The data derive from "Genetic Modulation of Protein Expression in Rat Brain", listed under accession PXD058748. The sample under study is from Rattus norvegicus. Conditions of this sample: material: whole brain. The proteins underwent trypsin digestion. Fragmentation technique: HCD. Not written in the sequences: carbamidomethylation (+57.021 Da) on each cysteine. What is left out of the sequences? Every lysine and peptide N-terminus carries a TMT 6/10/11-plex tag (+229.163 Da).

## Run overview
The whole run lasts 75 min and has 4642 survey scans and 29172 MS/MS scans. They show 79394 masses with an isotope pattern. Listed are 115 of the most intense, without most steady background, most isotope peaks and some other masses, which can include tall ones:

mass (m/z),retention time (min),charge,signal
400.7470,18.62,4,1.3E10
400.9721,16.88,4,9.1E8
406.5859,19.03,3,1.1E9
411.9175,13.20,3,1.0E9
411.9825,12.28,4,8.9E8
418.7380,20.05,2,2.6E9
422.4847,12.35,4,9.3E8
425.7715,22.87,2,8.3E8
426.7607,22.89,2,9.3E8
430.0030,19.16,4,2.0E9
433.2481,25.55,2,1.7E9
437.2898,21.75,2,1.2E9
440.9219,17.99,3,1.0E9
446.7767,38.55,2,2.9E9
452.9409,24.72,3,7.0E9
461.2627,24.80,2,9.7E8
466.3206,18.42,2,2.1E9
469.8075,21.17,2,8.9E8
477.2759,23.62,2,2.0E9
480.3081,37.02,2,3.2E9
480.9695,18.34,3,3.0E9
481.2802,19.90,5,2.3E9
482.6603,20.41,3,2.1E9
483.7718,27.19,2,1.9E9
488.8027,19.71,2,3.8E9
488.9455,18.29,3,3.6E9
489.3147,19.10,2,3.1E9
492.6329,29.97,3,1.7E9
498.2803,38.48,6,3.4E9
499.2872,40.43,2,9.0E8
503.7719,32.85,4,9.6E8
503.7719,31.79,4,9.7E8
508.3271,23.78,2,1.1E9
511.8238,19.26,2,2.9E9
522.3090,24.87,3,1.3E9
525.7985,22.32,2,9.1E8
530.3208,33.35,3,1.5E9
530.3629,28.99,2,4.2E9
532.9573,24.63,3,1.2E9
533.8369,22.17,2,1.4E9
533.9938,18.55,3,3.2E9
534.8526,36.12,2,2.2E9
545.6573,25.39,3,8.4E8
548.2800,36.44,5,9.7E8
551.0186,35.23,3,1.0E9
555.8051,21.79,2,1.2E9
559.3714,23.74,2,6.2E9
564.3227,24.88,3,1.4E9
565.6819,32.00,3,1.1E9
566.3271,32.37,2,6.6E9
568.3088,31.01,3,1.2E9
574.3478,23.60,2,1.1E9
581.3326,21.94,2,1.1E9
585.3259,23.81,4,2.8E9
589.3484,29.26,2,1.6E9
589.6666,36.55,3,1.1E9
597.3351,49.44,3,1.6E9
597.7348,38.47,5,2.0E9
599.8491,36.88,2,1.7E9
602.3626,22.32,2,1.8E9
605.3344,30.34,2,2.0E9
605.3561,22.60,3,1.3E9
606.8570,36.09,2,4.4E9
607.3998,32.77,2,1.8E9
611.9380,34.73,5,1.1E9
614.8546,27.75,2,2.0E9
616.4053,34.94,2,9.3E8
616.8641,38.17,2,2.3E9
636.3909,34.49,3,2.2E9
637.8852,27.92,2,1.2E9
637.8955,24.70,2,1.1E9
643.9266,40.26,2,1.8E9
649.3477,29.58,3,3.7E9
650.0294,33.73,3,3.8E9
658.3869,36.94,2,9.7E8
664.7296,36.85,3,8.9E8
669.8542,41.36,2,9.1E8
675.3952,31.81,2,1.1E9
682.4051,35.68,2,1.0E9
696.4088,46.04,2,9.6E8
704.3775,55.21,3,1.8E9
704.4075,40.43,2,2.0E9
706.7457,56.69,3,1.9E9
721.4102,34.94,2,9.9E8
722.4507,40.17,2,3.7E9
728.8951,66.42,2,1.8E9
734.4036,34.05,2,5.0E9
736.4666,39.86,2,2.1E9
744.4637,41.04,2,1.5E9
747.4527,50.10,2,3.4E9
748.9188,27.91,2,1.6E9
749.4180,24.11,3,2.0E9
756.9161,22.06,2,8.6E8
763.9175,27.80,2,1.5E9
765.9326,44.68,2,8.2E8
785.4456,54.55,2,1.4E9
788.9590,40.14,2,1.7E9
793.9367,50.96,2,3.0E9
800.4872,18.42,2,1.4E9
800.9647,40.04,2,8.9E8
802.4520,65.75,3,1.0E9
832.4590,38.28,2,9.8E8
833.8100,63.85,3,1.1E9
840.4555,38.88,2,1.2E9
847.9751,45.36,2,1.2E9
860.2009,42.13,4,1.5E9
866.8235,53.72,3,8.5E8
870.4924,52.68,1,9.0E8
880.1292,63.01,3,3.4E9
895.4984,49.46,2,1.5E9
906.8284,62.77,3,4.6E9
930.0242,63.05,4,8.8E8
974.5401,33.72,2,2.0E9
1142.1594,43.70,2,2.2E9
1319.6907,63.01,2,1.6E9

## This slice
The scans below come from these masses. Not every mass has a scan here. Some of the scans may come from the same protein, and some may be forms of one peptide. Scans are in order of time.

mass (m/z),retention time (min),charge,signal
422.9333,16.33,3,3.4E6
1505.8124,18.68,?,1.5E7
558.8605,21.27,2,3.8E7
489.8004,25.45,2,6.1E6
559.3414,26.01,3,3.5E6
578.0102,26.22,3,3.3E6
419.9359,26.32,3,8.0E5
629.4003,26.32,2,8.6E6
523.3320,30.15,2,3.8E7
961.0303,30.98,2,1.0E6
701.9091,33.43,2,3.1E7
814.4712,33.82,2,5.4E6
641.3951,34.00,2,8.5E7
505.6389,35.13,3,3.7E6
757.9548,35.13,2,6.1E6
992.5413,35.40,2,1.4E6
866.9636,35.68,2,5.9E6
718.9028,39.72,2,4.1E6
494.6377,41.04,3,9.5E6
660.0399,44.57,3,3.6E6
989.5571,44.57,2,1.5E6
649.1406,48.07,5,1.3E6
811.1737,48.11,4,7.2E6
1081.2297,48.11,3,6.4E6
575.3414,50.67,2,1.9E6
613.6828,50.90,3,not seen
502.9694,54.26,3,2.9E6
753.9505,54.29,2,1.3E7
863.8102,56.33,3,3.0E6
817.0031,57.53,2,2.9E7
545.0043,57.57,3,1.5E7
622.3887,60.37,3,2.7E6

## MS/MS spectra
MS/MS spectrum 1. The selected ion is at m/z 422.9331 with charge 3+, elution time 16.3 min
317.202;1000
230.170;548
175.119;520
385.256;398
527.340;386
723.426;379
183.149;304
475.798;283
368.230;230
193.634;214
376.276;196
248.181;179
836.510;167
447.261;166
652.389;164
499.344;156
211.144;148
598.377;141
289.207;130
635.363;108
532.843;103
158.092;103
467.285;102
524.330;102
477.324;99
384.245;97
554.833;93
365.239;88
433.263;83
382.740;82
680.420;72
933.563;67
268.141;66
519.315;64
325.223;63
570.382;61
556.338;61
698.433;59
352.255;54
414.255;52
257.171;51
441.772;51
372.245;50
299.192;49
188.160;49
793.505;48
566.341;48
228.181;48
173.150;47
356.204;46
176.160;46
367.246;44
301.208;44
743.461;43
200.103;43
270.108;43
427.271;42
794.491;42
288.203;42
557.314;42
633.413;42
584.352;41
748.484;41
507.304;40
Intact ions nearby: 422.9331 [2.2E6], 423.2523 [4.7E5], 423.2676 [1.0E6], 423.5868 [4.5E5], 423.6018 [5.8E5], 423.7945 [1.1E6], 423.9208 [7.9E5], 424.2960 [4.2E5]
Fragment assignments: {"y1 +R": 175.119, "y2 +L": 288.203, "y3 +P": 385.256, "y7(2+)": 427.271, "y8(2+) +P": 475.798, "b1 +S": 317.202, "b2 +P": 414.255, "b3 +L": 527.340, "b4 +A": 598.377, "b6(2+) +QR": 441.772, "y1-NH3": 158.092, "y3-H2O": 367.246, "y3-NH3": 368.230, "y4-NH3": 524.330, "y5-NH3": 652.389, "y6-NH3": 723.426, "y7-NH3": 836.510, "y8-NH3": 933.563, "y8-NH3(2+)": 467.285, "b6-NH3(2+)": 433.263, "a1": 289.207, "a3": 499.344, "a4": 570.382, "internal PL-CO": 183.149, "internal AQ": 200.103, "internal PL": 211.144, "internal AQR": 356.204, "internal PLAQR": 566.341, "tag ion": 230.170}
Best match: SPLAQRPLR (confident)
Source protein: Voltage-dependent T-type calcium channel subunit alpha-1G (Cacna1g, O54898)

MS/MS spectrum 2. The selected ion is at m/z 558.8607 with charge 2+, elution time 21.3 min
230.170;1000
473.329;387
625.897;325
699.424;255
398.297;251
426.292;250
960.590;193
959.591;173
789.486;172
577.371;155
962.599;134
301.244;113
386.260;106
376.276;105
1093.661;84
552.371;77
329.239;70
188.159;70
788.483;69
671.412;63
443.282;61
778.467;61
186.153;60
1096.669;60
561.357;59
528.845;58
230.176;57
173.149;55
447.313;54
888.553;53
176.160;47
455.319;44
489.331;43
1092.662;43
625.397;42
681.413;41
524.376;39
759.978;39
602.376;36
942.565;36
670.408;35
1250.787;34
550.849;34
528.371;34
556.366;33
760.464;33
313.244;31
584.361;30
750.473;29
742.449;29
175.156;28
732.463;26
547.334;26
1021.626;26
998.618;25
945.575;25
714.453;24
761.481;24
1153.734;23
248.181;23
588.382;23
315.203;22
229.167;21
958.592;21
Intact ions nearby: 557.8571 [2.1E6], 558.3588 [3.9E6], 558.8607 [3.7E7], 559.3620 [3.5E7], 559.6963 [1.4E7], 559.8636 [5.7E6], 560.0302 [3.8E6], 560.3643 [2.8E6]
Fragment assignments: {"y1 +K": 376.276, "y2 +A": 447.313, "y3 +N": 561.357, "y6 +GGL": 788.483, "b1 +V": 329.239, "b2 +G": 386.260, "b3 +G": 443.282, "b4 +L": 556.366, "b5 +N": 670.408, "a1": 301.244, "a4": 528.371, "tag ion": 230.170}
Best match: VGGLNAK (fairly confident)
Source protein: Reticulon 4 interacting protein 1 (Rtn4ip1, A0ABK0LH61)

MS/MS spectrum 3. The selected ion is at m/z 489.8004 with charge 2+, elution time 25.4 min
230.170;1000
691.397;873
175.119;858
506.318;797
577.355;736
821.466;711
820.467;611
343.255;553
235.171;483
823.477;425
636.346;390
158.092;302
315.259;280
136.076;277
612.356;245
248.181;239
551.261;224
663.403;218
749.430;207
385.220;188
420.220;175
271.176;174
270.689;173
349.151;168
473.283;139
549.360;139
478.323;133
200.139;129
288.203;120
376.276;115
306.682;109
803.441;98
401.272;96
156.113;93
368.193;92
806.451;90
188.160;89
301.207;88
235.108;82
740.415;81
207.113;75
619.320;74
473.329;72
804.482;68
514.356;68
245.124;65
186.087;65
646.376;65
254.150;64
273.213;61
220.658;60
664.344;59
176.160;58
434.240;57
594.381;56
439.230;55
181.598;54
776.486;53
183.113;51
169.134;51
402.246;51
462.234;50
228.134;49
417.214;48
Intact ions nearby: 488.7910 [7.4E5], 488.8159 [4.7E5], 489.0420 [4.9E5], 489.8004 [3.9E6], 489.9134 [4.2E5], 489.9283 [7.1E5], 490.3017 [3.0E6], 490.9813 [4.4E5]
Fragment assignments: no ion series assigned
Best match: unknown

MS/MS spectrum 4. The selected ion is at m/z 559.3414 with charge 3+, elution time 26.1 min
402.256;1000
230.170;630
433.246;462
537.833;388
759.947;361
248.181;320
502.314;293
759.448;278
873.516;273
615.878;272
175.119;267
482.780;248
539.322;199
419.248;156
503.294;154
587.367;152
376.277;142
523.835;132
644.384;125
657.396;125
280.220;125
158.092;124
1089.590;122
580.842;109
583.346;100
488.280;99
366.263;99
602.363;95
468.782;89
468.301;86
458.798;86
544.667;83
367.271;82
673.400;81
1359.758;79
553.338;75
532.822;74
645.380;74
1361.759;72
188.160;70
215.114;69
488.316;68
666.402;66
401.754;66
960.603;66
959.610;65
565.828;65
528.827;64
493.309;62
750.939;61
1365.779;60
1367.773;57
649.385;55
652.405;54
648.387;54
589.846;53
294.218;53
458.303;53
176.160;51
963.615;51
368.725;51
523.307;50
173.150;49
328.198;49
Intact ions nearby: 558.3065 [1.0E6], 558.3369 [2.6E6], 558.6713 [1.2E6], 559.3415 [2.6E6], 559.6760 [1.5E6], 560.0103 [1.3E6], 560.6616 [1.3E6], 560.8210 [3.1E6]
Fragment assignments: {"y1 +R": 175.119, "y5": 503.294, "y6 +V": 602.363, "y7 +A": 673.400, "y9 +IS": 873.516, "y11 +TD": 1089.590, "b1(2+) +K": 294.218, "b3(2+) +TD": 402.256, "b4(2+) +I": 458.798, "b5(2+) +S": 502.314, "b6(2+) +A": 537.833, "b7(2+) +V": 587.367, "b8(2+) +G": 615.878, "b9(2+) +T": 666.402, "y1-NH3": 158.092, "y2-NH3": 215.114, "y3-NH3": 328.198, "b5-H2O(2+)": 493.309, "b6-H2O(2+)": 528.827, "b9-H2O(2+)": 657.396, "p-H2O(3+)": 553.338, "tag ion": 230.170}
Best match: KTDISAVGTIGR (confident)
Source protein: PH domain leucine-rich repeat protein phosphatase 1 (Phlpp1, Q9WTR8)

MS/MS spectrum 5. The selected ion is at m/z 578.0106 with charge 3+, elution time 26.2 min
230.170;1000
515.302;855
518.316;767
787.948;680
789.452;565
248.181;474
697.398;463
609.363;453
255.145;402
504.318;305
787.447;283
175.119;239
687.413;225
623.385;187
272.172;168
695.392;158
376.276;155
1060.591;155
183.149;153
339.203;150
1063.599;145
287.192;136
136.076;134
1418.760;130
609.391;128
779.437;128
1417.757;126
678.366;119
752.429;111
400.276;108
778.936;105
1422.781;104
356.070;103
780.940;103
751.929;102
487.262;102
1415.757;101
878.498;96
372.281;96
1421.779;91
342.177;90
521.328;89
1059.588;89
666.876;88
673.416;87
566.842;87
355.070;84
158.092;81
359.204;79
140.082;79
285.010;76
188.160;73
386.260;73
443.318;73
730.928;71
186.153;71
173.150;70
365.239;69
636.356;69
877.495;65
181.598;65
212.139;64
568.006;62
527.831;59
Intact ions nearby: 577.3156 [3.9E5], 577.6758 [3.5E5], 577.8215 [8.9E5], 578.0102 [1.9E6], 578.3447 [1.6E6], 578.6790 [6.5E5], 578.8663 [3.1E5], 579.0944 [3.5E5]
Fragment assignments: {"y1 +R": 175.119, "y2 +P": 272.172, "y3 +S": 359.204, "y4 +Q": 487.262, "y6 +PI": 697.398, "y7(2+) +K": 527.831, "y8(2+) +Y": 609.363, "y9(2+) +D": 666.876, "b1 +G": 287.192, "b2 +L": 400.276, "b3 +D": 515.302, "b4 +Y": 678.366, "b5(2+) +K": 518.316, "b6(2+) +P": 566.842, "b7(2+) +I": 623.385, "b8(2+) +Q": 687.413, "b9(2+) +S": 730.928, "y1-NH3": 158.092, "y2-NH3": 255.145, "y3-NH3": 342.177, "a2": 372.281, "internal PIQ": 339.203, "internal YK": 521.328, "internal DYK": 636.356, "immonium Y": 136.076, "tag ion": 230.170}
Best match: GLDYKPIQSPR (confident)
Source protein: RCG51764, isoform CRA_e (rCG_51764, A6K3C3)

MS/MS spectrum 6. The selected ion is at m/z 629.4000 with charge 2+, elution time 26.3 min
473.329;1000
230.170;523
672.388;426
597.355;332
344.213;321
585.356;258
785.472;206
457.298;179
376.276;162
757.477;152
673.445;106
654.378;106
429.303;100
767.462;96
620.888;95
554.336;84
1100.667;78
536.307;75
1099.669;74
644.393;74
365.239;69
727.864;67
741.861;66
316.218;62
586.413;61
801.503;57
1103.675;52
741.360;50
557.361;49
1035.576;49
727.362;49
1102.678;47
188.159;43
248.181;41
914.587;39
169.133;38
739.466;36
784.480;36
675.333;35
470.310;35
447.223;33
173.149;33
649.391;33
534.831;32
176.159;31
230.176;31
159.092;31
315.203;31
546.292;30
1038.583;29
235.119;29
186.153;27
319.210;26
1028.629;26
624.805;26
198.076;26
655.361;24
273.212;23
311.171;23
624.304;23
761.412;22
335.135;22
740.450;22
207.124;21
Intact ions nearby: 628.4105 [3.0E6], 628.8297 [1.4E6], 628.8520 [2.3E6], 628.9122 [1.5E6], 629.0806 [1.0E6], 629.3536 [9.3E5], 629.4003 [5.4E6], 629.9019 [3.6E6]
Fragment assignments: {"y1 +K": 376.276, "y2 +P": 473.329, "y3 +I": 586.413, "y4 +S": 673.445, "y5 +Q": 801.503, "y6 +L": 914.587, "b1 +N": 344.213, "b2 +L": 457.298, "b3 +Q": 585.356, "b4 +S": 672.388, "b5 +I": 785.472, "y5-NH3": 784.480, "b4-H2O": 654.378, "b4-NH3": 655.361, "b5-H2O": 767.462, "a1": 316.218, "a2": 429.303, "a3": 557.361, "a4": 644.393, "a5": 757.477, "p-NH3(2+)": 620.888, "tag ion": 230.170}
Best match: NLQSIPK (confident)
Source protein: Transmembrane protein 94 (Tmem94, A0A8I6AA40)

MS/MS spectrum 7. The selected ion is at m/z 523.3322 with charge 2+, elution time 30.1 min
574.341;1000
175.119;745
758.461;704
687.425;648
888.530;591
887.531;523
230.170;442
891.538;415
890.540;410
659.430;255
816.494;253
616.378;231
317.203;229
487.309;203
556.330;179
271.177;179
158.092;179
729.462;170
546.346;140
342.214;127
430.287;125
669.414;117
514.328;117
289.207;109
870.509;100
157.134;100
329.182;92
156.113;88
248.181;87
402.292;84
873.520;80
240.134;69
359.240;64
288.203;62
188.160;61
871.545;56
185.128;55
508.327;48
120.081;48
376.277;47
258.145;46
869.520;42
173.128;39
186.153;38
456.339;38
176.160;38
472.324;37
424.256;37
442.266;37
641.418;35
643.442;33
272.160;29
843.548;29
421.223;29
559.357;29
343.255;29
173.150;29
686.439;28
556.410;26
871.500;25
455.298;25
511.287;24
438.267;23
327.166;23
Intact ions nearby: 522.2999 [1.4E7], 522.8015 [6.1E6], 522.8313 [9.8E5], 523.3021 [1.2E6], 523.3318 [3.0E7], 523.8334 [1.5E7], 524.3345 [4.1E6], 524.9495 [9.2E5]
Fragment assignments: {"y1 +R": 175.119, "y2 +L": 288.203, "y3 +A": 359.240, "y4 +I": 472.324, "y5 +S": 559.357, "y6 +G": 616.378, "y7 +I": 729.462, "b1 +S": 317.203, "b2 +I": 430.287, "b3 +G": 487.309, "b4 +S": 574.341, "b5 +I": 687.425, "b6 +A": 758.461, "b7 +L": 871.545, "y1-NH3": 158.092, "y2-NH3": 271.177, "y3-NH3": 342.214, "y4-NH3": 455.298, "b4-H2O": 556.330, "b5-H2O": 669.414, "a1": 289.207, "a2": 402.292, "a4": 546.346, "a5": 659.430, "a7": 843.548, "p-H2O(2+)": 514.328, "internal IA-CO": 157.134, "internal IA": 185.128, "internal IGS-H2O": 240.134, "internal IGS": 258.145, "internal SIA": 272.160, "internal GSIA": 329.182, "tag ion": 230.170}
Best match: SIGSIALR (leaning) / SLGSLALR (doubtful)
Source protein: GPI inositol-deacylase (Pgap1, Q765A7)

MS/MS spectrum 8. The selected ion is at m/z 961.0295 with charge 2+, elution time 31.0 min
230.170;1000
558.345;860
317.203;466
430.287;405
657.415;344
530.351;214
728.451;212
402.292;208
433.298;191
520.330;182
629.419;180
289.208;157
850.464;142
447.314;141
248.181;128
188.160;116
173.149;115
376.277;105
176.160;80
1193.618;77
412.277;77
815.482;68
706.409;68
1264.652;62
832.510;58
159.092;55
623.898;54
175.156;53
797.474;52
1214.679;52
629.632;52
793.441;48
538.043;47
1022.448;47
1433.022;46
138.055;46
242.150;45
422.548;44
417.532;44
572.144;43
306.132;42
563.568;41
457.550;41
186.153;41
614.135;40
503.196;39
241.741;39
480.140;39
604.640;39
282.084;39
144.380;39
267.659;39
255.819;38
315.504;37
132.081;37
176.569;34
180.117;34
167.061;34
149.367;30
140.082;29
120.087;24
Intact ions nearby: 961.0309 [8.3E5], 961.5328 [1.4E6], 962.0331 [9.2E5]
Fragment assignments: {"y1 +K": 376.277, "y2 +G": 433.298, "y3 +S": 520.330, "y4 +W": 706.409, "y5 +S": 793.441, "y6 +G": 850.464, "y9 +SQQ": 1193.618, "y10 +A": 1264.652, "b1 +S": 317.203, "b2 +L": 430.287, "b3 +Q": 558.345, "b4 +V": 657.415, "b5 +A": 728.451, "b6 +S": 815.482, "b2-H2O": 412.277, "b6-H2O": 797.474, "a1": 289.208, "a2": 402.292, "a3": 530.351, "a4": 629.419, "internal LQ": 242.150, "immonium W": 159.092, "tag ion": 230.170}
Best match: SLQVASQQGSWSGK (confident)
Source protein: SKI3 subunit of superkiller complex (Skic3, D3ZL50)

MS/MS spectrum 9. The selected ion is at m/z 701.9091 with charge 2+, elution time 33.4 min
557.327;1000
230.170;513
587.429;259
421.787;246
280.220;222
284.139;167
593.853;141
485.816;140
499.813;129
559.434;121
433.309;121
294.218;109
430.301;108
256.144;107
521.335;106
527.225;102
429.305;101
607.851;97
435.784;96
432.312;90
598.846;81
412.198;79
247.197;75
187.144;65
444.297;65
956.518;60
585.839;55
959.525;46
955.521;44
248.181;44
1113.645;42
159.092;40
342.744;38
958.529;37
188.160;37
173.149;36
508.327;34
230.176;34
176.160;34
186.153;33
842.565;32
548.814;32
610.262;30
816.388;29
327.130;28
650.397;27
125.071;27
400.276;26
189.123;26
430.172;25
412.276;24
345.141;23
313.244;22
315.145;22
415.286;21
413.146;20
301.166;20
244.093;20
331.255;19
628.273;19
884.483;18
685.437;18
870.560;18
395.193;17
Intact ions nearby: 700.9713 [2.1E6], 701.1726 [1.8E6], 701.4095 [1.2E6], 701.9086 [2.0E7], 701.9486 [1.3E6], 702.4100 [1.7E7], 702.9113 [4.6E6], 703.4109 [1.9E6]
Fragment assignments: {"y2 +LG": 189.123, "y7": 816.388, "b1 +K": 587.429, "b3 +PW": 870.560, "b4(2+) +Q": 499.813, "b5 +D": 1113.645, "b5(2+)": 557.327, "b6(2+) +T": 607.851, "b5-NH3(2+)": 548.814, "b6-H2O(2+)": 598.846, "a1": 559.434, "a3": 842.565, "internal QDT-H2O": 327.130, "internal QDT": 345.141, "internal PWQ": 412.198, "internal WQD": 430.172, "internal PWQD": 527.225, "internal PWQDT": 628.273, "immonium W": 159.092, "tag ion": 230.170}
Best match: KPWQDTLG (fairly confident)
Source protein: OXA1L, mitochondrial inner membrane protein (Oxa1l, D3ZRH1)

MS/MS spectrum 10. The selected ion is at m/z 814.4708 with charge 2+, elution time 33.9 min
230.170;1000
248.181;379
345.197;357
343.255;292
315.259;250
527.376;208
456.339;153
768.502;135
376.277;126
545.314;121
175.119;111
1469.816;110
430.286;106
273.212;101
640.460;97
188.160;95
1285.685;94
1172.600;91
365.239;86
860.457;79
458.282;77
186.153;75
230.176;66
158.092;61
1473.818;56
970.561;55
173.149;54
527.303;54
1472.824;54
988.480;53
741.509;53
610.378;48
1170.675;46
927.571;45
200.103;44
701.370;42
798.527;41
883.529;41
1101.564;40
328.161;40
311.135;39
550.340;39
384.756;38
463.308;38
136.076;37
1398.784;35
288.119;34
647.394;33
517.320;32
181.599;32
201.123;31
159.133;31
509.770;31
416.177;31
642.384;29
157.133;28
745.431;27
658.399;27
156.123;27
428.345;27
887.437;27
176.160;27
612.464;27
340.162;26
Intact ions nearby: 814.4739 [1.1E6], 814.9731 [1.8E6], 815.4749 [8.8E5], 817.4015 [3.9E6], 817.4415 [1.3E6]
Fragment assignments: {"y1 +R": 175.119, "y6": 701.370, "y8 +GE": 887.437, "y9 +T": 988.480, "y10 +I": 1101.564, "y11 +A": 1172.600, "y12 +L": 1285.685, "b1 +L": 343.255, "b2 +L": 456.339, "b3 +A": 527.376, "b4 +I": 640.460, "b5 +T": 741.509, "b6 +G": 798.527, "b7 +E": 927.571, "y1-NH3": 158.092, "a1": 315.259, "a2": 428.345, "a4": 612.464, "internal TGE": 288.119, "internal QAQ": 328.161, "internal TGEQ": 416.177, "tag ion": 230.170}
Best match: LLAITGEQAQQAR (confident)
Source protein: Alanine--tRNA ligase, mitochondrial (Aars2, D3ZX08)

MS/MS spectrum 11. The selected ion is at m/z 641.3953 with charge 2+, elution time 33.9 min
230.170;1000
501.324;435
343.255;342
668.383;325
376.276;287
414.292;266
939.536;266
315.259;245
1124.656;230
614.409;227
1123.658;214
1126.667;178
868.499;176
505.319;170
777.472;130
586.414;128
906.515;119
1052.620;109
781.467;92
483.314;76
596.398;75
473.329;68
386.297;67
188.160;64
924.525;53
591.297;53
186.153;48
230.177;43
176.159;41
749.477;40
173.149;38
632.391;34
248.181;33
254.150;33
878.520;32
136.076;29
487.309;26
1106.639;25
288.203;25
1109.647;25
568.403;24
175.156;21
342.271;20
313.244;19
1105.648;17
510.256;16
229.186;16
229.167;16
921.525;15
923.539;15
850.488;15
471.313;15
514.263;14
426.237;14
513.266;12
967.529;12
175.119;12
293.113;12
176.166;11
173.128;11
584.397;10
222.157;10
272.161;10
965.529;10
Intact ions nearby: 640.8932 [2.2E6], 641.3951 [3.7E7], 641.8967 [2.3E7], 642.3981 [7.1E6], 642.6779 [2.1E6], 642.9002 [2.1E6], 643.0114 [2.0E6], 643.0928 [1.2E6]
Fragment assignments: {"y1 +K": 376.276, "y2 +E": 505.319, "y3 +Y": 668.383, "y4 +I": 781.467, "y5 +S": 868.499, "y6 +A": 939.536, "b1 +L": 343.255, "b2 +A": 414.292, "b3 +S": 501.324, "b4 +I": 614.409, "b5 +Y": 777.472, "b6 +E": 906.515, "y2-H2O": 487.309, "y5-H2O": 850.488, "y5-NH3(2+)": 426.237, "y6-H2O": 921.525, "b3-H2O": 483.314, "b4-H2O": 596.398, "a1": 315.259, "a2": 386.297, "a3": 473.329, "a4": 586.414, "a5": 749.477, "a6": 878.520, "p-H2O(2+)": 632.391, "internal ASI-H2O": 254.150, "internal ASI": 272.161, "internal YE": 293.113, "immonium Y": 136.076, "tag ion": 230.170}
Best match: LASIYEK (tentative) / LASLYEK (tentative)
Source protein: SKI3 subunit of superkiller complex (Skic3, D3ZL50)

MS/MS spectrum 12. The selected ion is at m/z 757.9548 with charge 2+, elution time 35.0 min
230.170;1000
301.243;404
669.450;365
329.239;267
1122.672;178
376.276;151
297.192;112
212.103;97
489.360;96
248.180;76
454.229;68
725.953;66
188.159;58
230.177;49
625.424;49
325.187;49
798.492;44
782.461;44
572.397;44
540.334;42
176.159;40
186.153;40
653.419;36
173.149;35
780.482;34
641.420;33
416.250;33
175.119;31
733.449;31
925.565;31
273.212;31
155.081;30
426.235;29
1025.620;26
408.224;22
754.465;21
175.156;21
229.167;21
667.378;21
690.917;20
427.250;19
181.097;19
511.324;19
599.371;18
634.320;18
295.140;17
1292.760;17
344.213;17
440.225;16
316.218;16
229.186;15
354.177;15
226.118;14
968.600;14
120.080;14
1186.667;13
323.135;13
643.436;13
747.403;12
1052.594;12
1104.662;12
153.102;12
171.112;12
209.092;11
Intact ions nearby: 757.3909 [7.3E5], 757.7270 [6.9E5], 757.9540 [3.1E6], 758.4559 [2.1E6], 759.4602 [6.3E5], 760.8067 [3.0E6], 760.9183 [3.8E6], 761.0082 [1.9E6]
Fragment assignments: {"y1 +K": 376.276, "y2 +L": 489.360, "y4 +PM(+15.99)": 733.449, "y9": 1186.667, "b1 +V": 329.239, "b4 +PGG": 540.334, "b5 +I": 653.419, "b6 +E": 782.461, "y3-CH4SO": 572.397, "y4-CH4SO": 669.450, "y5-CH4SO": 798.492, "y7-CH4SO": 968.600, "y8-CH4SO": 1025.620, "y9-CH4SO": 1122.672, "a1": 301.243, "a5": 625.424, "a6": 754.465, "p-CH4SO(2+)": 725.953, "internal PGG": 212.103, "internal PGGI": 325.187, "internal PGGIE": 454.229, "tag ion": 230.170}
Best match: VPGGIEPM(+15.99)LK (confident)
Source protein: Cullin-5 (Cul5, Q9JJ31)

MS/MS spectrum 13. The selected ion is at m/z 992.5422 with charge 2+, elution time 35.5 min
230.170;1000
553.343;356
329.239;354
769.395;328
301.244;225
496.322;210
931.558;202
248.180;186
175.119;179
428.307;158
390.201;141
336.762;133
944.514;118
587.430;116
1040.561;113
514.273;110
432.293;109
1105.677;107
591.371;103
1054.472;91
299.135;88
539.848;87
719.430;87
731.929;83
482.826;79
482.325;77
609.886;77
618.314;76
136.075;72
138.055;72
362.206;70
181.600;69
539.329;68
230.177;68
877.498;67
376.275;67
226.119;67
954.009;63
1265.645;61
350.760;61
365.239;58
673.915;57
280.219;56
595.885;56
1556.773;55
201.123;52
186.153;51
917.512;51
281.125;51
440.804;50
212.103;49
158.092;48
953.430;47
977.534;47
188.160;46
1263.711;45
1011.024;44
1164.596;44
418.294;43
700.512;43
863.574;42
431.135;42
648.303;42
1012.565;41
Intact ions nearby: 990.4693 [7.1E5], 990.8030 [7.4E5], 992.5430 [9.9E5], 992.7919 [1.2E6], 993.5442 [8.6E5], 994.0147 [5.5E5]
Fragment assignments: {"y1 +R": 175.119, "y9": 944.514, "y11 +GY": 1164.596, "y12 +T": 1265.645, "y14 +YQ": 1556.773, "b1 +V": 329.239, "b2 +V": 428.307, "b3 +Y": 591.371, "b4 +Q": 719.430, "b6 +TG": 877.498, "b7 +Y": 1040.561, "y1-NH3": 158.092, "a1": 301.244, "a7": 1012.565, "internal PNS-H2O": 281.125, "internal PNS": 299.135, "immonium Y": 136.075, "tag ion": 230.170}
Best match: VVYQTGYPNSIVSTAR (fairly confident)
Source protein: SKI3 subunit of superkiller complex (Skic3, D3ZL50)

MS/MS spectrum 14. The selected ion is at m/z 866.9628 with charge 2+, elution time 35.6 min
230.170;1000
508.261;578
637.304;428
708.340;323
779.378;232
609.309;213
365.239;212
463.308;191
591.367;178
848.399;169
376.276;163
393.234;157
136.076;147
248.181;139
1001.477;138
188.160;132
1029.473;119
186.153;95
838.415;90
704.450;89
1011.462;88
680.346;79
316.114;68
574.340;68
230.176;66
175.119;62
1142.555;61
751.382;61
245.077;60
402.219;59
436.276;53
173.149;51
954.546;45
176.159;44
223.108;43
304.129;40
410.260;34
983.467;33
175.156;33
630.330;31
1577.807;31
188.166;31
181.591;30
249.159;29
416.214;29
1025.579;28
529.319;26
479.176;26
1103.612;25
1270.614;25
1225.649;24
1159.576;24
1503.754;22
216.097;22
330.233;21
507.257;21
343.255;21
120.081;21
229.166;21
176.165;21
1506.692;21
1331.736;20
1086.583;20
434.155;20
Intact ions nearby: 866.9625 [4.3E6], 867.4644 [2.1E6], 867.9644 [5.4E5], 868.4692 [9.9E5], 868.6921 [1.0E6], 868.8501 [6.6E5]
Fragment assignments: {"y1 +K": 376.276, "y2 +S": 463.308, "y3 +Q": 591.367, "y4 +I": 704.450, "y6 +SY": 954.546, "y7 +A": 1025.579, "b1 +Y": 393.234, "b2 +D": 508.261, "b3 +E": 637.304, "b4 +A": 708.340, "b5 +A": 779.378, "b7 +SY": 1029.473, "b8 +I": 1142.555, "b9 +Q": 1270.614, "y3-NH3": 574.340, "b6-H2O": 848.399, "b7-H2O": 1011.462, "a1": 365.239, "a3": 609.309, "a4": 680.346, "a5": 751.382, "a7": 1001.477, "internal QS": 216.097, "internal DE": 245.077, "internal DEA": 316.114, "immonium Y": 136.076, "tag ion": 230.170}
Best match: YDEAASYIQSK (confident)
Source protein: Guanine nucleotide-binding protein G(i) subunit alpha-2 (Gnai2, P04897)

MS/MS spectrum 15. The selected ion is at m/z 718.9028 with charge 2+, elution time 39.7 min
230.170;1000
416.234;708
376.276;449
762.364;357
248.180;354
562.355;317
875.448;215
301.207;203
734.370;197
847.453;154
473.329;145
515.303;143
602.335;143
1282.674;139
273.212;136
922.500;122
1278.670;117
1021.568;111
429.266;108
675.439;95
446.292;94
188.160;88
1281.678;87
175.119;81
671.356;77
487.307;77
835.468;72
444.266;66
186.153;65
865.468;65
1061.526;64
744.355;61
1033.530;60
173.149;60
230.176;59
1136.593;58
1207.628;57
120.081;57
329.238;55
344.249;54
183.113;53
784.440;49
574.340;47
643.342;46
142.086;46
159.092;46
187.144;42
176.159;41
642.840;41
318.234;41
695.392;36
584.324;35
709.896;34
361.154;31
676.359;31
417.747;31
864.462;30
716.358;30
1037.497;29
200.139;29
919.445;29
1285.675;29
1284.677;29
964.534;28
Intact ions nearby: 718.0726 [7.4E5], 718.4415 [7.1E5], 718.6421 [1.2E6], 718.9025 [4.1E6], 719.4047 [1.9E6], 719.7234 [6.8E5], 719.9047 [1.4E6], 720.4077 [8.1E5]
Fragment assignments: {"y1 +K": 376.276, "y2 +W": 562.355, "y3 +L": 675.439, "y4 +C": 835.468, "y5 +S": 922.500, "y6 +V": 1021.568, "y7 +D": 1136.593, "b1 +A": 301.207, "b2 +D": 416.234, "b3 +V": 515.303, "b4 +S": 602.335, "b5 +C": 762.364, "b6 +L": 875.448, "b7 +W": 1061.526, "b4-H2O": 584.324, "b5-H2O": 744.355, "a1": 273.212, "a3": 487.307, "a4": 574.340, "a5": 734.370, "a6": 847.453, "a7": 1033.530, "p-H2O(2+)": 709.896, "internal SCL": 361.154, "immonium W": 159.092, "tag ion": 230.170}
Best match: ADVSCLWK (confident)
Source protein: SKI3 subunit of superkiller complex (Skic3, D3ZL50)

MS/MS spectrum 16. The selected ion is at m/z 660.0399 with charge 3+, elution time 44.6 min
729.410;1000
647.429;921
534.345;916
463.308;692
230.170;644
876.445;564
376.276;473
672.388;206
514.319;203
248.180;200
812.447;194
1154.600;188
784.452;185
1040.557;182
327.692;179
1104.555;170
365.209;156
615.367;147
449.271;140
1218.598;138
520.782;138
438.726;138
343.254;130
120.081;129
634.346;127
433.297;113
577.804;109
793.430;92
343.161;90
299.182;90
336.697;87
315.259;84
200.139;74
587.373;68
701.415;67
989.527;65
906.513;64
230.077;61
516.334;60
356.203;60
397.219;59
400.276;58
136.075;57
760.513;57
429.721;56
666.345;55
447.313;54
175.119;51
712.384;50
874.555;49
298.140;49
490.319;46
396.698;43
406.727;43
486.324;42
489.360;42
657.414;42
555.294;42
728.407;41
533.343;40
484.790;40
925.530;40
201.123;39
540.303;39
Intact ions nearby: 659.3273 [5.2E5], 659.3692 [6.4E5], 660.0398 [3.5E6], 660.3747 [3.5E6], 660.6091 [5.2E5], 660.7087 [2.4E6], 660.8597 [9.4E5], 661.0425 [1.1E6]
Fragment assignments: {"y1 +K": 376.276, "y2 +S": 463.308, "y3 +A": 534.345, "y4 +L": 647.429, "y5 +I": 760.513, "y6 +N": 874.555, "b1 +I": 343.254, "b2 +G": 400.276, "b3 +N": 514.319, "b4 +T": 615.367, "b5 +G": 672.388, "b6 +G": 729.410, "b7 +M(+15.99)": 876.445, "b8 +L": 989.527, "b9 +D": 1104.555, "b10 +N": 1218.598, "y3-H2O": 516.334, "b6-NH3": 712.384, "b7-CH4SO": 812.447, "b8-CH4SO": 925.530, "b9-CH4SO": 1040.557, "b10-CH4SO": 1154.600, "a1": 315.259, "a3": 486.324, "a4": 587.373, "a6": 701.415, "internal DN": 230.077, "internal LDN": 343.161, "tag ion": 230.170}
Best match: IGNTGGM(+15.99)LDNILASK (confident)
Source protein: ATP-citrate synthase (Acly, P16638)

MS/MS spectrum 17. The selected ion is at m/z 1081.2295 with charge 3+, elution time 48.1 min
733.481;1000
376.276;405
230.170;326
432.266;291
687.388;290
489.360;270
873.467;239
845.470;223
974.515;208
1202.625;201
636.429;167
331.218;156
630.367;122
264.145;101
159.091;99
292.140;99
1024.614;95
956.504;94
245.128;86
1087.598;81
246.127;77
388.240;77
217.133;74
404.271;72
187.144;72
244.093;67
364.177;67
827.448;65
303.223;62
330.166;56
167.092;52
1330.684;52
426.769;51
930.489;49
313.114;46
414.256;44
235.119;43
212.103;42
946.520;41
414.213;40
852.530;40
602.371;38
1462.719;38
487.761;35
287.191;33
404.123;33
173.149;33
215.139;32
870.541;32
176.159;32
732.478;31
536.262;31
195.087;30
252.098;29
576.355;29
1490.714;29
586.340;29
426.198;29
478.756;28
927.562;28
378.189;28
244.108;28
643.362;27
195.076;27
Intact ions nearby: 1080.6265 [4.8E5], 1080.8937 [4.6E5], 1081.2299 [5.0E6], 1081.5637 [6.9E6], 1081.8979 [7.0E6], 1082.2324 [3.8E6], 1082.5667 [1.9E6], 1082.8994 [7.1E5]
Fragment assignments: {"y1 +K": 376.276, "y2 +I": 489.360, "y3 +F": 636.429, "y4 +P": 733.481, "y5 +H": 870.541, "y6 +G": 927.562, "y7 +P": 1024.614, "y15(2+)": 956.504, "b1 +T": 331.218, "b2 +T": 432.266, "b4 +PT": 630.367, "b5 +G": 687.388, "b6 +W": 873.467, "b7 +T": 974.515, "b8 +L": 1087.598, "b9 +D": 1202.625, "b10 +Q": 1330.684, "b11 +C": 1490.714, "b2-H2O": 414.256, "a1": 303.223, "a2": 404.271, "a4": 602.371, "a6": 845.470, "a7": 946.520, "a11": 1462.719, "internal GH-CO": 167.092, "internal TL-CO": 187.144, "internal GH": 195.087, "internal NP": 212.103, "internal TL": 215.139, "internal PF-CO": 217.133, "internal HP": 235.119, "internal DQ": 244.093, "internal GW": 244.108, "internal PF": 245.128, "internal PGH": 292.140, "internal TLD": 330.166, "internal DQC": 404.123, "internal VDNP": 426.198, "internal PGHPF": 536.262, "immonium W": 159.091, "tag ion": 230.170}
Best match: TTPTGWTLDQCIQTGVDNPGHPFIK (confident)
Source protein: Creatine kinase U-type, mitochondrial (Ckmt1, P25809)

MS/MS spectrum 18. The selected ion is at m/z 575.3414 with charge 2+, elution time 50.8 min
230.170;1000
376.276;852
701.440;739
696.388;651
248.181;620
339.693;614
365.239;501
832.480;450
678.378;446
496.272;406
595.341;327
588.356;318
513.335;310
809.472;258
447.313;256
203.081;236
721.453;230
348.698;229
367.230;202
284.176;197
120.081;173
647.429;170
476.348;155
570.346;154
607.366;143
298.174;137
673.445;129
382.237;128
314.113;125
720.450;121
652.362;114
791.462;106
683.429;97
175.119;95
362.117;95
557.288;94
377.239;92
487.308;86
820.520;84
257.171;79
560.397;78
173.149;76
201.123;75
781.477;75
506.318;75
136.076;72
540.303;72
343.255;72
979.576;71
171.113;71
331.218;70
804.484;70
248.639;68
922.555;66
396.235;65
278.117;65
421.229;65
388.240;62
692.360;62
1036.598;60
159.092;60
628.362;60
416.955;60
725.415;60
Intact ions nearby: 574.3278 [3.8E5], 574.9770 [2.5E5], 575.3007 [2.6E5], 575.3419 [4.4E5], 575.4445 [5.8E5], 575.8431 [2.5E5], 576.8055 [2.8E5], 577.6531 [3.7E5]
Fragment assignments: {"b2 +GT": 388.240, "b3 +V": 487.308, "b4 +T": 588.356, "b5 +L": 701.440, "b6 +M": 832.480, "y2-H2O": 201.123, "b4-H2O": 570.346, "b5-H2O": 683.429, "a5": 673.445, "a6": 804.484, "tag ion": 230.170}
Best match: GTVTLMVLS (fairly confident)
Source protein: Multiple PDZ domain protein (Mpdz, O55164)

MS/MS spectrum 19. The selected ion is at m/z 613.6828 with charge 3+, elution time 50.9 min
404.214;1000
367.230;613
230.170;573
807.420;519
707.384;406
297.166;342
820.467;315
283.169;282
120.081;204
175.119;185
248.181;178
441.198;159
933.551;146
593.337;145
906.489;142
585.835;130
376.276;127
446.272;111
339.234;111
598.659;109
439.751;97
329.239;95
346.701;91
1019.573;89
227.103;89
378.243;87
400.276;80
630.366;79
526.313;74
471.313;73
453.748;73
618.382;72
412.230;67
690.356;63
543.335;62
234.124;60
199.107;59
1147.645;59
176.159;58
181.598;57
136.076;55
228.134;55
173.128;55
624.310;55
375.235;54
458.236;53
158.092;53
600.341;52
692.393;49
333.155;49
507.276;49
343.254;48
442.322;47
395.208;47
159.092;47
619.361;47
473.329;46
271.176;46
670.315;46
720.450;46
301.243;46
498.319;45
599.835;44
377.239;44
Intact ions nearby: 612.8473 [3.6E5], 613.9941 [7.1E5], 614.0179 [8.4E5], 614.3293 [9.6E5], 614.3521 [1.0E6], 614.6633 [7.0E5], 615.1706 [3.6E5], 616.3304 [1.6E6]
Fragment assignments: {"y1 +R": 175.119, "y3 +SL": 375.235, "y4 +A": 446.272, "y5 +F": 593.337, "y6 +N": 707.384, "y7 +I": 820.467, "y8 +L": 933.551, "y10 +DV": 1147.645, "b1 +H": 367.230, "b3(2+) +PE": 297.166, "b4 +V": 692.393, "b4(2+)": 346.701, "b5 +D": 807.420, "b5(2+)": 404.214, "b6 +V": 906.489, "b6(2+)": 453.748, "b7 +L": 1019.573, "y1-NH3": 158.092, "y2-NH3": 271.176, "y6-NH3": 690.356, "b5-H2O(2+)": 395.208, "a1": 339.234, "internal PE-CO": 199.107, "internal PE": 227.103, "internal IN": 228.134, "internal NFA": 333.155, "internal PEVD": 441.198, "immonium F": 120.081, "tag ion": 230.170}
Best match: HPEVDVLINFASLR (confident)
Source protein: ATP-citrate synthase (Acly, P16638)

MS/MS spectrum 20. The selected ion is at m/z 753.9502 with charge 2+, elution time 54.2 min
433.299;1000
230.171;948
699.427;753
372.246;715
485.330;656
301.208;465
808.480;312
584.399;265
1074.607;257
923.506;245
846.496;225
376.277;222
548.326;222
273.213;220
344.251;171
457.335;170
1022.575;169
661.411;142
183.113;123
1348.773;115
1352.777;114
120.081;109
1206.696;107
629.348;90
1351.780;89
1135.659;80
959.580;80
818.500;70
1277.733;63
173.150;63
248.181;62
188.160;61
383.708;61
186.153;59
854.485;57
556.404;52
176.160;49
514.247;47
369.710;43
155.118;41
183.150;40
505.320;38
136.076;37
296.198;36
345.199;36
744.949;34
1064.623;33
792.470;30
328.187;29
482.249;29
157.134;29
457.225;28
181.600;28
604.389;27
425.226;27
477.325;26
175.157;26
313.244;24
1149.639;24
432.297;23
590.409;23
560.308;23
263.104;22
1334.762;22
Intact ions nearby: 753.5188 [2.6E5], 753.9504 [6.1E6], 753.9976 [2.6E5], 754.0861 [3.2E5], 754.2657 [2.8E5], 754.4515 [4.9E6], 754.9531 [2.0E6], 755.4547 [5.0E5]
Fragment assignments: {"y1 +K": 376.277, "y2 +G": 433.299, "y3 +D": 548.326, "y4 +L": 661.411, "y5 +F": 808.480, "y6 +D": 923.506, "y7 +V": 1022.575, "y8 +L": 1135.659, "y9 +A": 1206.696, "b1 +A": 301.208, "b2 +A": 372.246, "b3 +L": 485.330, "b4 +V": 584.399, "b5 +D": 699.427, "b6 +F": 846.496, "b7 +L": 959.580, "b8 +D": 1074.607, "a1": 273.213, "a2": 344.251, "a3": 457.335, "a4": 556.404, "a6": 818.500, "p-H2O(2+)": 744.949, "internal DF": 263.104, "internal LVD": 328.187, "immonium F": 120.081, "tag ion": 230.171}
Best match: AALVDFLDGK (confident)
Source protein: SKI3 subunit of superkiller complex (Skic3, D3ZL50)

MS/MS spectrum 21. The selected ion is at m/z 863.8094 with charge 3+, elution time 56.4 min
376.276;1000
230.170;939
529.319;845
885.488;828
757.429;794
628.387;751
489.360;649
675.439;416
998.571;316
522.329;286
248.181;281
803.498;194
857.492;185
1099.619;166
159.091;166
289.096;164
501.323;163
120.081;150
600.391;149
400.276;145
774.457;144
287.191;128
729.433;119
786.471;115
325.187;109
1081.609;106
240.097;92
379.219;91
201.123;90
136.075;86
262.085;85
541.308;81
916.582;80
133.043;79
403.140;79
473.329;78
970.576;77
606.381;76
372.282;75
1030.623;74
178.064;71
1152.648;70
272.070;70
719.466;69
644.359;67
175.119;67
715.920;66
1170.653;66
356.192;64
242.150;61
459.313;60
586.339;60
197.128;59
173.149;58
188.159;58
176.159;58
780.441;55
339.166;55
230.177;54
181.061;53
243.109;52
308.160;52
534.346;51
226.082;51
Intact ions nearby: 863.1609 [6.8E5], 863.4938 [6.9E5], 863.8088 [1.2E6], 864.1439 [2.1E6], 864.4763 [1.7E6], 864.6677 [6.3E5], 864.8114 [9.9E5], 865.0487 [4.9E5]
Fragment assignments: {"y1 +K": 376.276, "y2 +L": 489.360, "y3 +W": 675.439, "y4 +Q": 803.498, "y5 +L": 916.582, "y6 +N": 1030.623, "b1 +G": 287.191, "b2 +L": 400.276, "b3 +E": 529.319, "b4 +V": 628.387, "b5 +E": 757.429, "b6 +Q": 885.488, "b7 +L": 998.571, "b8 +T": 1099.619, "b9 +A": 1170.653, "y4-NH3": 786.471, "b8-H2O": 1081.609, "b9-H2O": 1152.648, "a2": 372.282, "a3": 501.323, "a4": 600.391, "a5": 729.433, "a6": 857.492, "a7": 970.576, "internal QL": 242.150, "internal QN": 243.109, "internal TC": 262.085, "internal CQ": 289.096, "internal QNL": 356.192, "internal CQN": 403.140, "immonium C(cam)": 133.043, "immonium W": 159.091, "tag ion": 230.170}
Best match: GLEVEQLTATCQNLQWLK (confident)
Source protein: RCG51764, isoform CRA_e (rCG_51764, A6K3C3)

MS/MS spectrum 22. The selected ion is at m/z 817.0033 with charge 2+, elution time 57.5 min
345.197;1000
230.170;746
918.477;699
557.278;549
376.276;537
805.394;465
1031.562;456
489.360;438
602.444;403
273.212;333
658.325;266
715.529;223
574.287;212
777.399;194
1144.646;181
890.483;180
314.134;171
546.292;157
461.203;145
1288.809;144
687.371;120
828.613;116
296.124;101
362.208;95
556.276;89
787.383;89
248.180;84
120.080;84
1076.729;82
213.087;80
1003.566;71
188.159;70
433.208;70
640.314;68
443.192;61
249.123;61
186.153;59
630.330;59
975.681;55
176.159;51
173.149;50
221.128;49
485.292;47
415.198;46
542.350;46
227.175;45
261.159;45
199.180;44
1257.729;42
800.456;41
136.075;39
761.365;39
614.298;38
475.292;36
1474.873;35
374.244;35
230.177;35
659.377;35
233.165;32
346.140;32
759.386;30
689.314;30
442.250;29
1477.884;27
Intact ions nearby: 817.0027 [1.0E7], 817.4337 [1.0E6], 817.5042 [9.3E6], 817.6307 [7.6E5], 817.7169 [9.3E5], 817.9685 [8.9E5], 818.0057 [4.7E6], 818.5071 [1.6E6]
Fragment assignments: {"y1 +K": 376.276, "y2 +I": 489.360, "y3 +I": 602.444, "y4 +I": 715.529, "y5 +L": 828.613, "y6 +F": 975.681, "y7 +T": 1076.729, "y9 +PD": 1288.809, "b1 +D": 345.197, "b2 +P": 442.250, "b3 +D": 557.278, "b4 +T": 658.325, "b5 +F": 805.394, "b6 +L": 918.477, "b7 +I": 1031.562, "b8 +I": 1144.646, "b9 +I": 1257.729, "b4-H2O": 640.314, "b5-H2O": 787.383, "a4": 630.330, "a5": 777.399, "a6": 890.483, "a7": 1003.566, "internal LI-CO": 199.180, "internal PD": 213.087, "internal TF-CO": 221.128, "internal LI": 227.175, "internal FL-CO": 233.165, "internal TF": 249.123, "internal FL": 261.159, "internal PDT-H2O": 296.124, "internal PDT": 314.134, "internal TFL": 362.208, "internal FLI": 374.244, "internal PDTF": 461.203, "internal TFLI": 475.292, "internal PDTFL": 574.287, "internal PDTFLI": 687.371, "immonium F": 120.080, "tag ion": 230.170}
Best match: DPDTFLIIIK (confident)
Source protein: 3-hydroxyisobutyryl-CoA hydrolase, mitochondrial (Hibch, Q5XIE6)

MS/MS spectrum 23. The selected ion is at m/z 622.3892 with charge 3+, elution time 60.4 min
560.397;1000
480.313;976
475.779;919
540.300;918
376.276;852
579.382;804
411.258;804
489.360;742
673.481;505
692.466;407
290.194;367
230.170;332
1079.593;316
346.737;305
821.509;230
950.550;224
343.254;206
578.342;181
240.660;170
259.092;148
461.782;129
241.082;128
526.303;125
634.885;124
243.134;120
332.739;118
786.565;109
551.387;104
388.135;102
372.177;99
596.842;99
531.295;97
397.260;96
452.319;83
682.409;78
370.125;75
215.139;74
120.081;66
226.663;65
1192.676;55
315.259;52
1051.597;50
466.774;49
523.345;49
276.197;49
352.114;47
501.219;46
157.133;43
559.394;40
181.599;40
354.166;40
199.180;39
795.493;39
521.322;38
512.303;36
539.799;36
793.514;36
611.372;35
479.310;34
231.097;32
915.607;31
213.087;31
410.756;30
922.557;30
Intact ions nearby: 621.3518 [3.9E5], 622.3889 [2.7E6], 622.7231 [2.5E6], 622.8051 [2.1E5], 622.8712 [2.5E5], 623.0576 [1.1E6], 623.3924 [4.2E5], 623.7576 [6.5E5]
Fragment assignments: {"y1 +K": 376.276, "y2 +L": 489.360, "y3 +A": 560.397, "y4 +L": 673.481, "y5 +L": 786.565, "y6 +E": 915.607, "b1 +L": 343.254, "b2 +H": 480.313, "b2(2+)": 240.660, "b3 +V": 579.382, "b3(2+)": 290.194, "b4 +L": 692.466, "b4(2+)": 346.737, "b5 +E": 821.509, "b5(2+)": 411.258, "b6 +E": 950.550, "b6(2+)": 475.779, "b7 +E": 1079.593, "b7(2+)": 540.300, "b8 +L": 1192.676, "b8(2+)": 596.842, "y8-H2O(2+)": 578.342, "y9-H2O(2+)": 634.885, "b6-H2O(2+)": 466.774, "b7-H2O(2+)": 531.295, "a1": 315.259, "a2": 452.319, "a3": 551.387, "a5": 793.514, "a6": 922.557, "a7": 1051.597, "internal LE-CO": 215.139, "internal EE-CO": 231.097, "internal EE-H2O": 241.082, "internal LE": 243.134, "internal EE": 259.092, "internal LEE-H2O": 354.166, "internal EEE-H2O": 370.125, "internal LEE": 372.177, "internal EEE": 388.135, "internal LEEE": 501.219, "tag ion": 230.170}
Best match: LHVLEEELLALK (confident)
Source protein: 3-hydroxyisobutyryl-CoA hydrolase, mitochondrial (Hibch, Q5XIE6)

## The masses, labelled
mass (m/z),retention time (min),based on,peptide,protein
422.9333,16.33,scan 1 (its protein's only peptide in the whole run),SPLAQRPLR,Cacna1g (rests on one peptide)
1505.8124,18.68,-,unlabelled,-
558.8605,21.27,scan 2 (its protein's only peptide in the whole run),VGGLNAK,Rtn4ip1 (rests on one peptide)
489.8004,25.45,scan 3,unlabelled,-
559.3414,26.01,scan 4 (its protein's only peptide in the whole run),KTDISAVGTIGR,Phlpp1 (rests on one peptide)
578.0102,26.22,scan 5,GLDYKPIQSPR,"RCG51764, isoform CRA_e (A6K3C3)"
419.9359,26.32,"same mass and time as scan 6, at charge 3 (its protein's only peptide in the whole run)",NLQSIPK,Tmem94 (rests on one peptide)
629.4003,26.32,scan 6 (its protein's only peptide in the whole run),NLQSIPK,Tmem94 (rests on one peptide)
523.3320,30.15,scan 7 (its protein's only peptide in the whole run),SIGSIALR (I or L uncertain),Pgap1 (rests on one peptide)
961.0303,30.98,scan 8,SLQVASQQGSWSGK,Skic3
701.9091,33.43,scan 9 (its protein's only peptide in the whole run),KPWQDTLG,Oxa1l (rests on one peptide)
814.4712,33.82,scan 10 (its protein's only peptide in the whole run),LLAITGEQAQQAR,Aars2 (rests on one peptide)
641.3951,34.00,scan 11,LASIYEK (I or L uncertain),Skic3
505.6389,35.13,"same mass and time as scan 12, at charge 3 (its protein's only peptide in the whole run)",VPGGIEPM(+15.99)LK,Cul5 (rests on one peptide)
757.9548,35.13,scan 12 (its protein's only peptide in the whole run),VPGGIEPM(+15.99)LK,Cul5 (rests on one peptide)
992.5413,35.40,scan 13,VVYQTGYPNSIVSTAR,Skic3
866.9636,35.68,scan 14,YDEAASYIQSK,Gnai2
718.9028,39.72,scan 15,ADVSCLWK,Skic3
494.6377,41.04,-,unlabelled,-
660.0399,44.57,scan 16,IGNTGGM(+15.99)LDNILASK,Acly
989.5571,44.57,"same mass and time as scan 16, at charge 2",IGNTGGM(+15.99)LDNILASK,Acly
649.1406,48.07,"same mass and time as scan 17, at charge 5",TTPTGWTLDQCIQTGVDNPGHPFIK,Ckmt1
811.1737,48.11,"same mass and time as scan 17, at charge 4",TTPTGWTLDQCIQTGVDNPGHPFIK,Ckmt1
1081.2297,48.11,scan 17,TTPTGWTLDQCIQTGVDNPGHPFIK,Ckmt1
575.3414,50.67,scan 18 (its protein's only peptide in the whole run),GTVTLMVLS,Mpdz (rests on one peptide)
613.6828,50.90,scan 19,HPEVDVLINFASLR,Acly
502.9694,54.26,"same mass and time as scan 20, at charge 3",AALVDFLDGK,Skic3
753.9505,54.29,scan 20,AALVDFLDGK,Skic3
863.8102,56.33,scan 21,GLEVEQLTATCQNLQWLK,"RCG51764, isoform CRA_e (A6K3C3)"
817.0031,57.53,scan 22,DPDTFLIIIK,Hibch
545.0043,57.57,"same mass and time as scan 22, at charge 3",DPDTFLIIIK,Hibch
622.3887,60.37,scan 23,LHVLEEELLALK,Hibch

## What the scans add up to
- Scans 5 and 21: 2 peptides of RCG51764, isoform CRA_e (rCG_51764, A6K3C3). These scans cover residues 297-307 and 707-724 of its 2488 residues.
- Scans 8, 11, 13, 15 and 20: 5 peptides of SKI3 subunit of superkiller complex (Skic3, D3ZL50). These scans cover residues 80-86, 682-691, 711-718, 1425-1438 and 1507-1522 of its 1563 residues.
- Scans 16 and 19: 2 peptides of ATP-citrate synthase (Acly, P16638). These scans cover residues 562-575 and 635-649 of its 1100 residues.
- Scans 22 and 23: 2 peptides of 3-hydroxyisobutyryl-CoA hydrolase, mitochondrial (Hibch, Q5XIE6). These scans cover residues 77-86 and 221-232 of its 385 residues.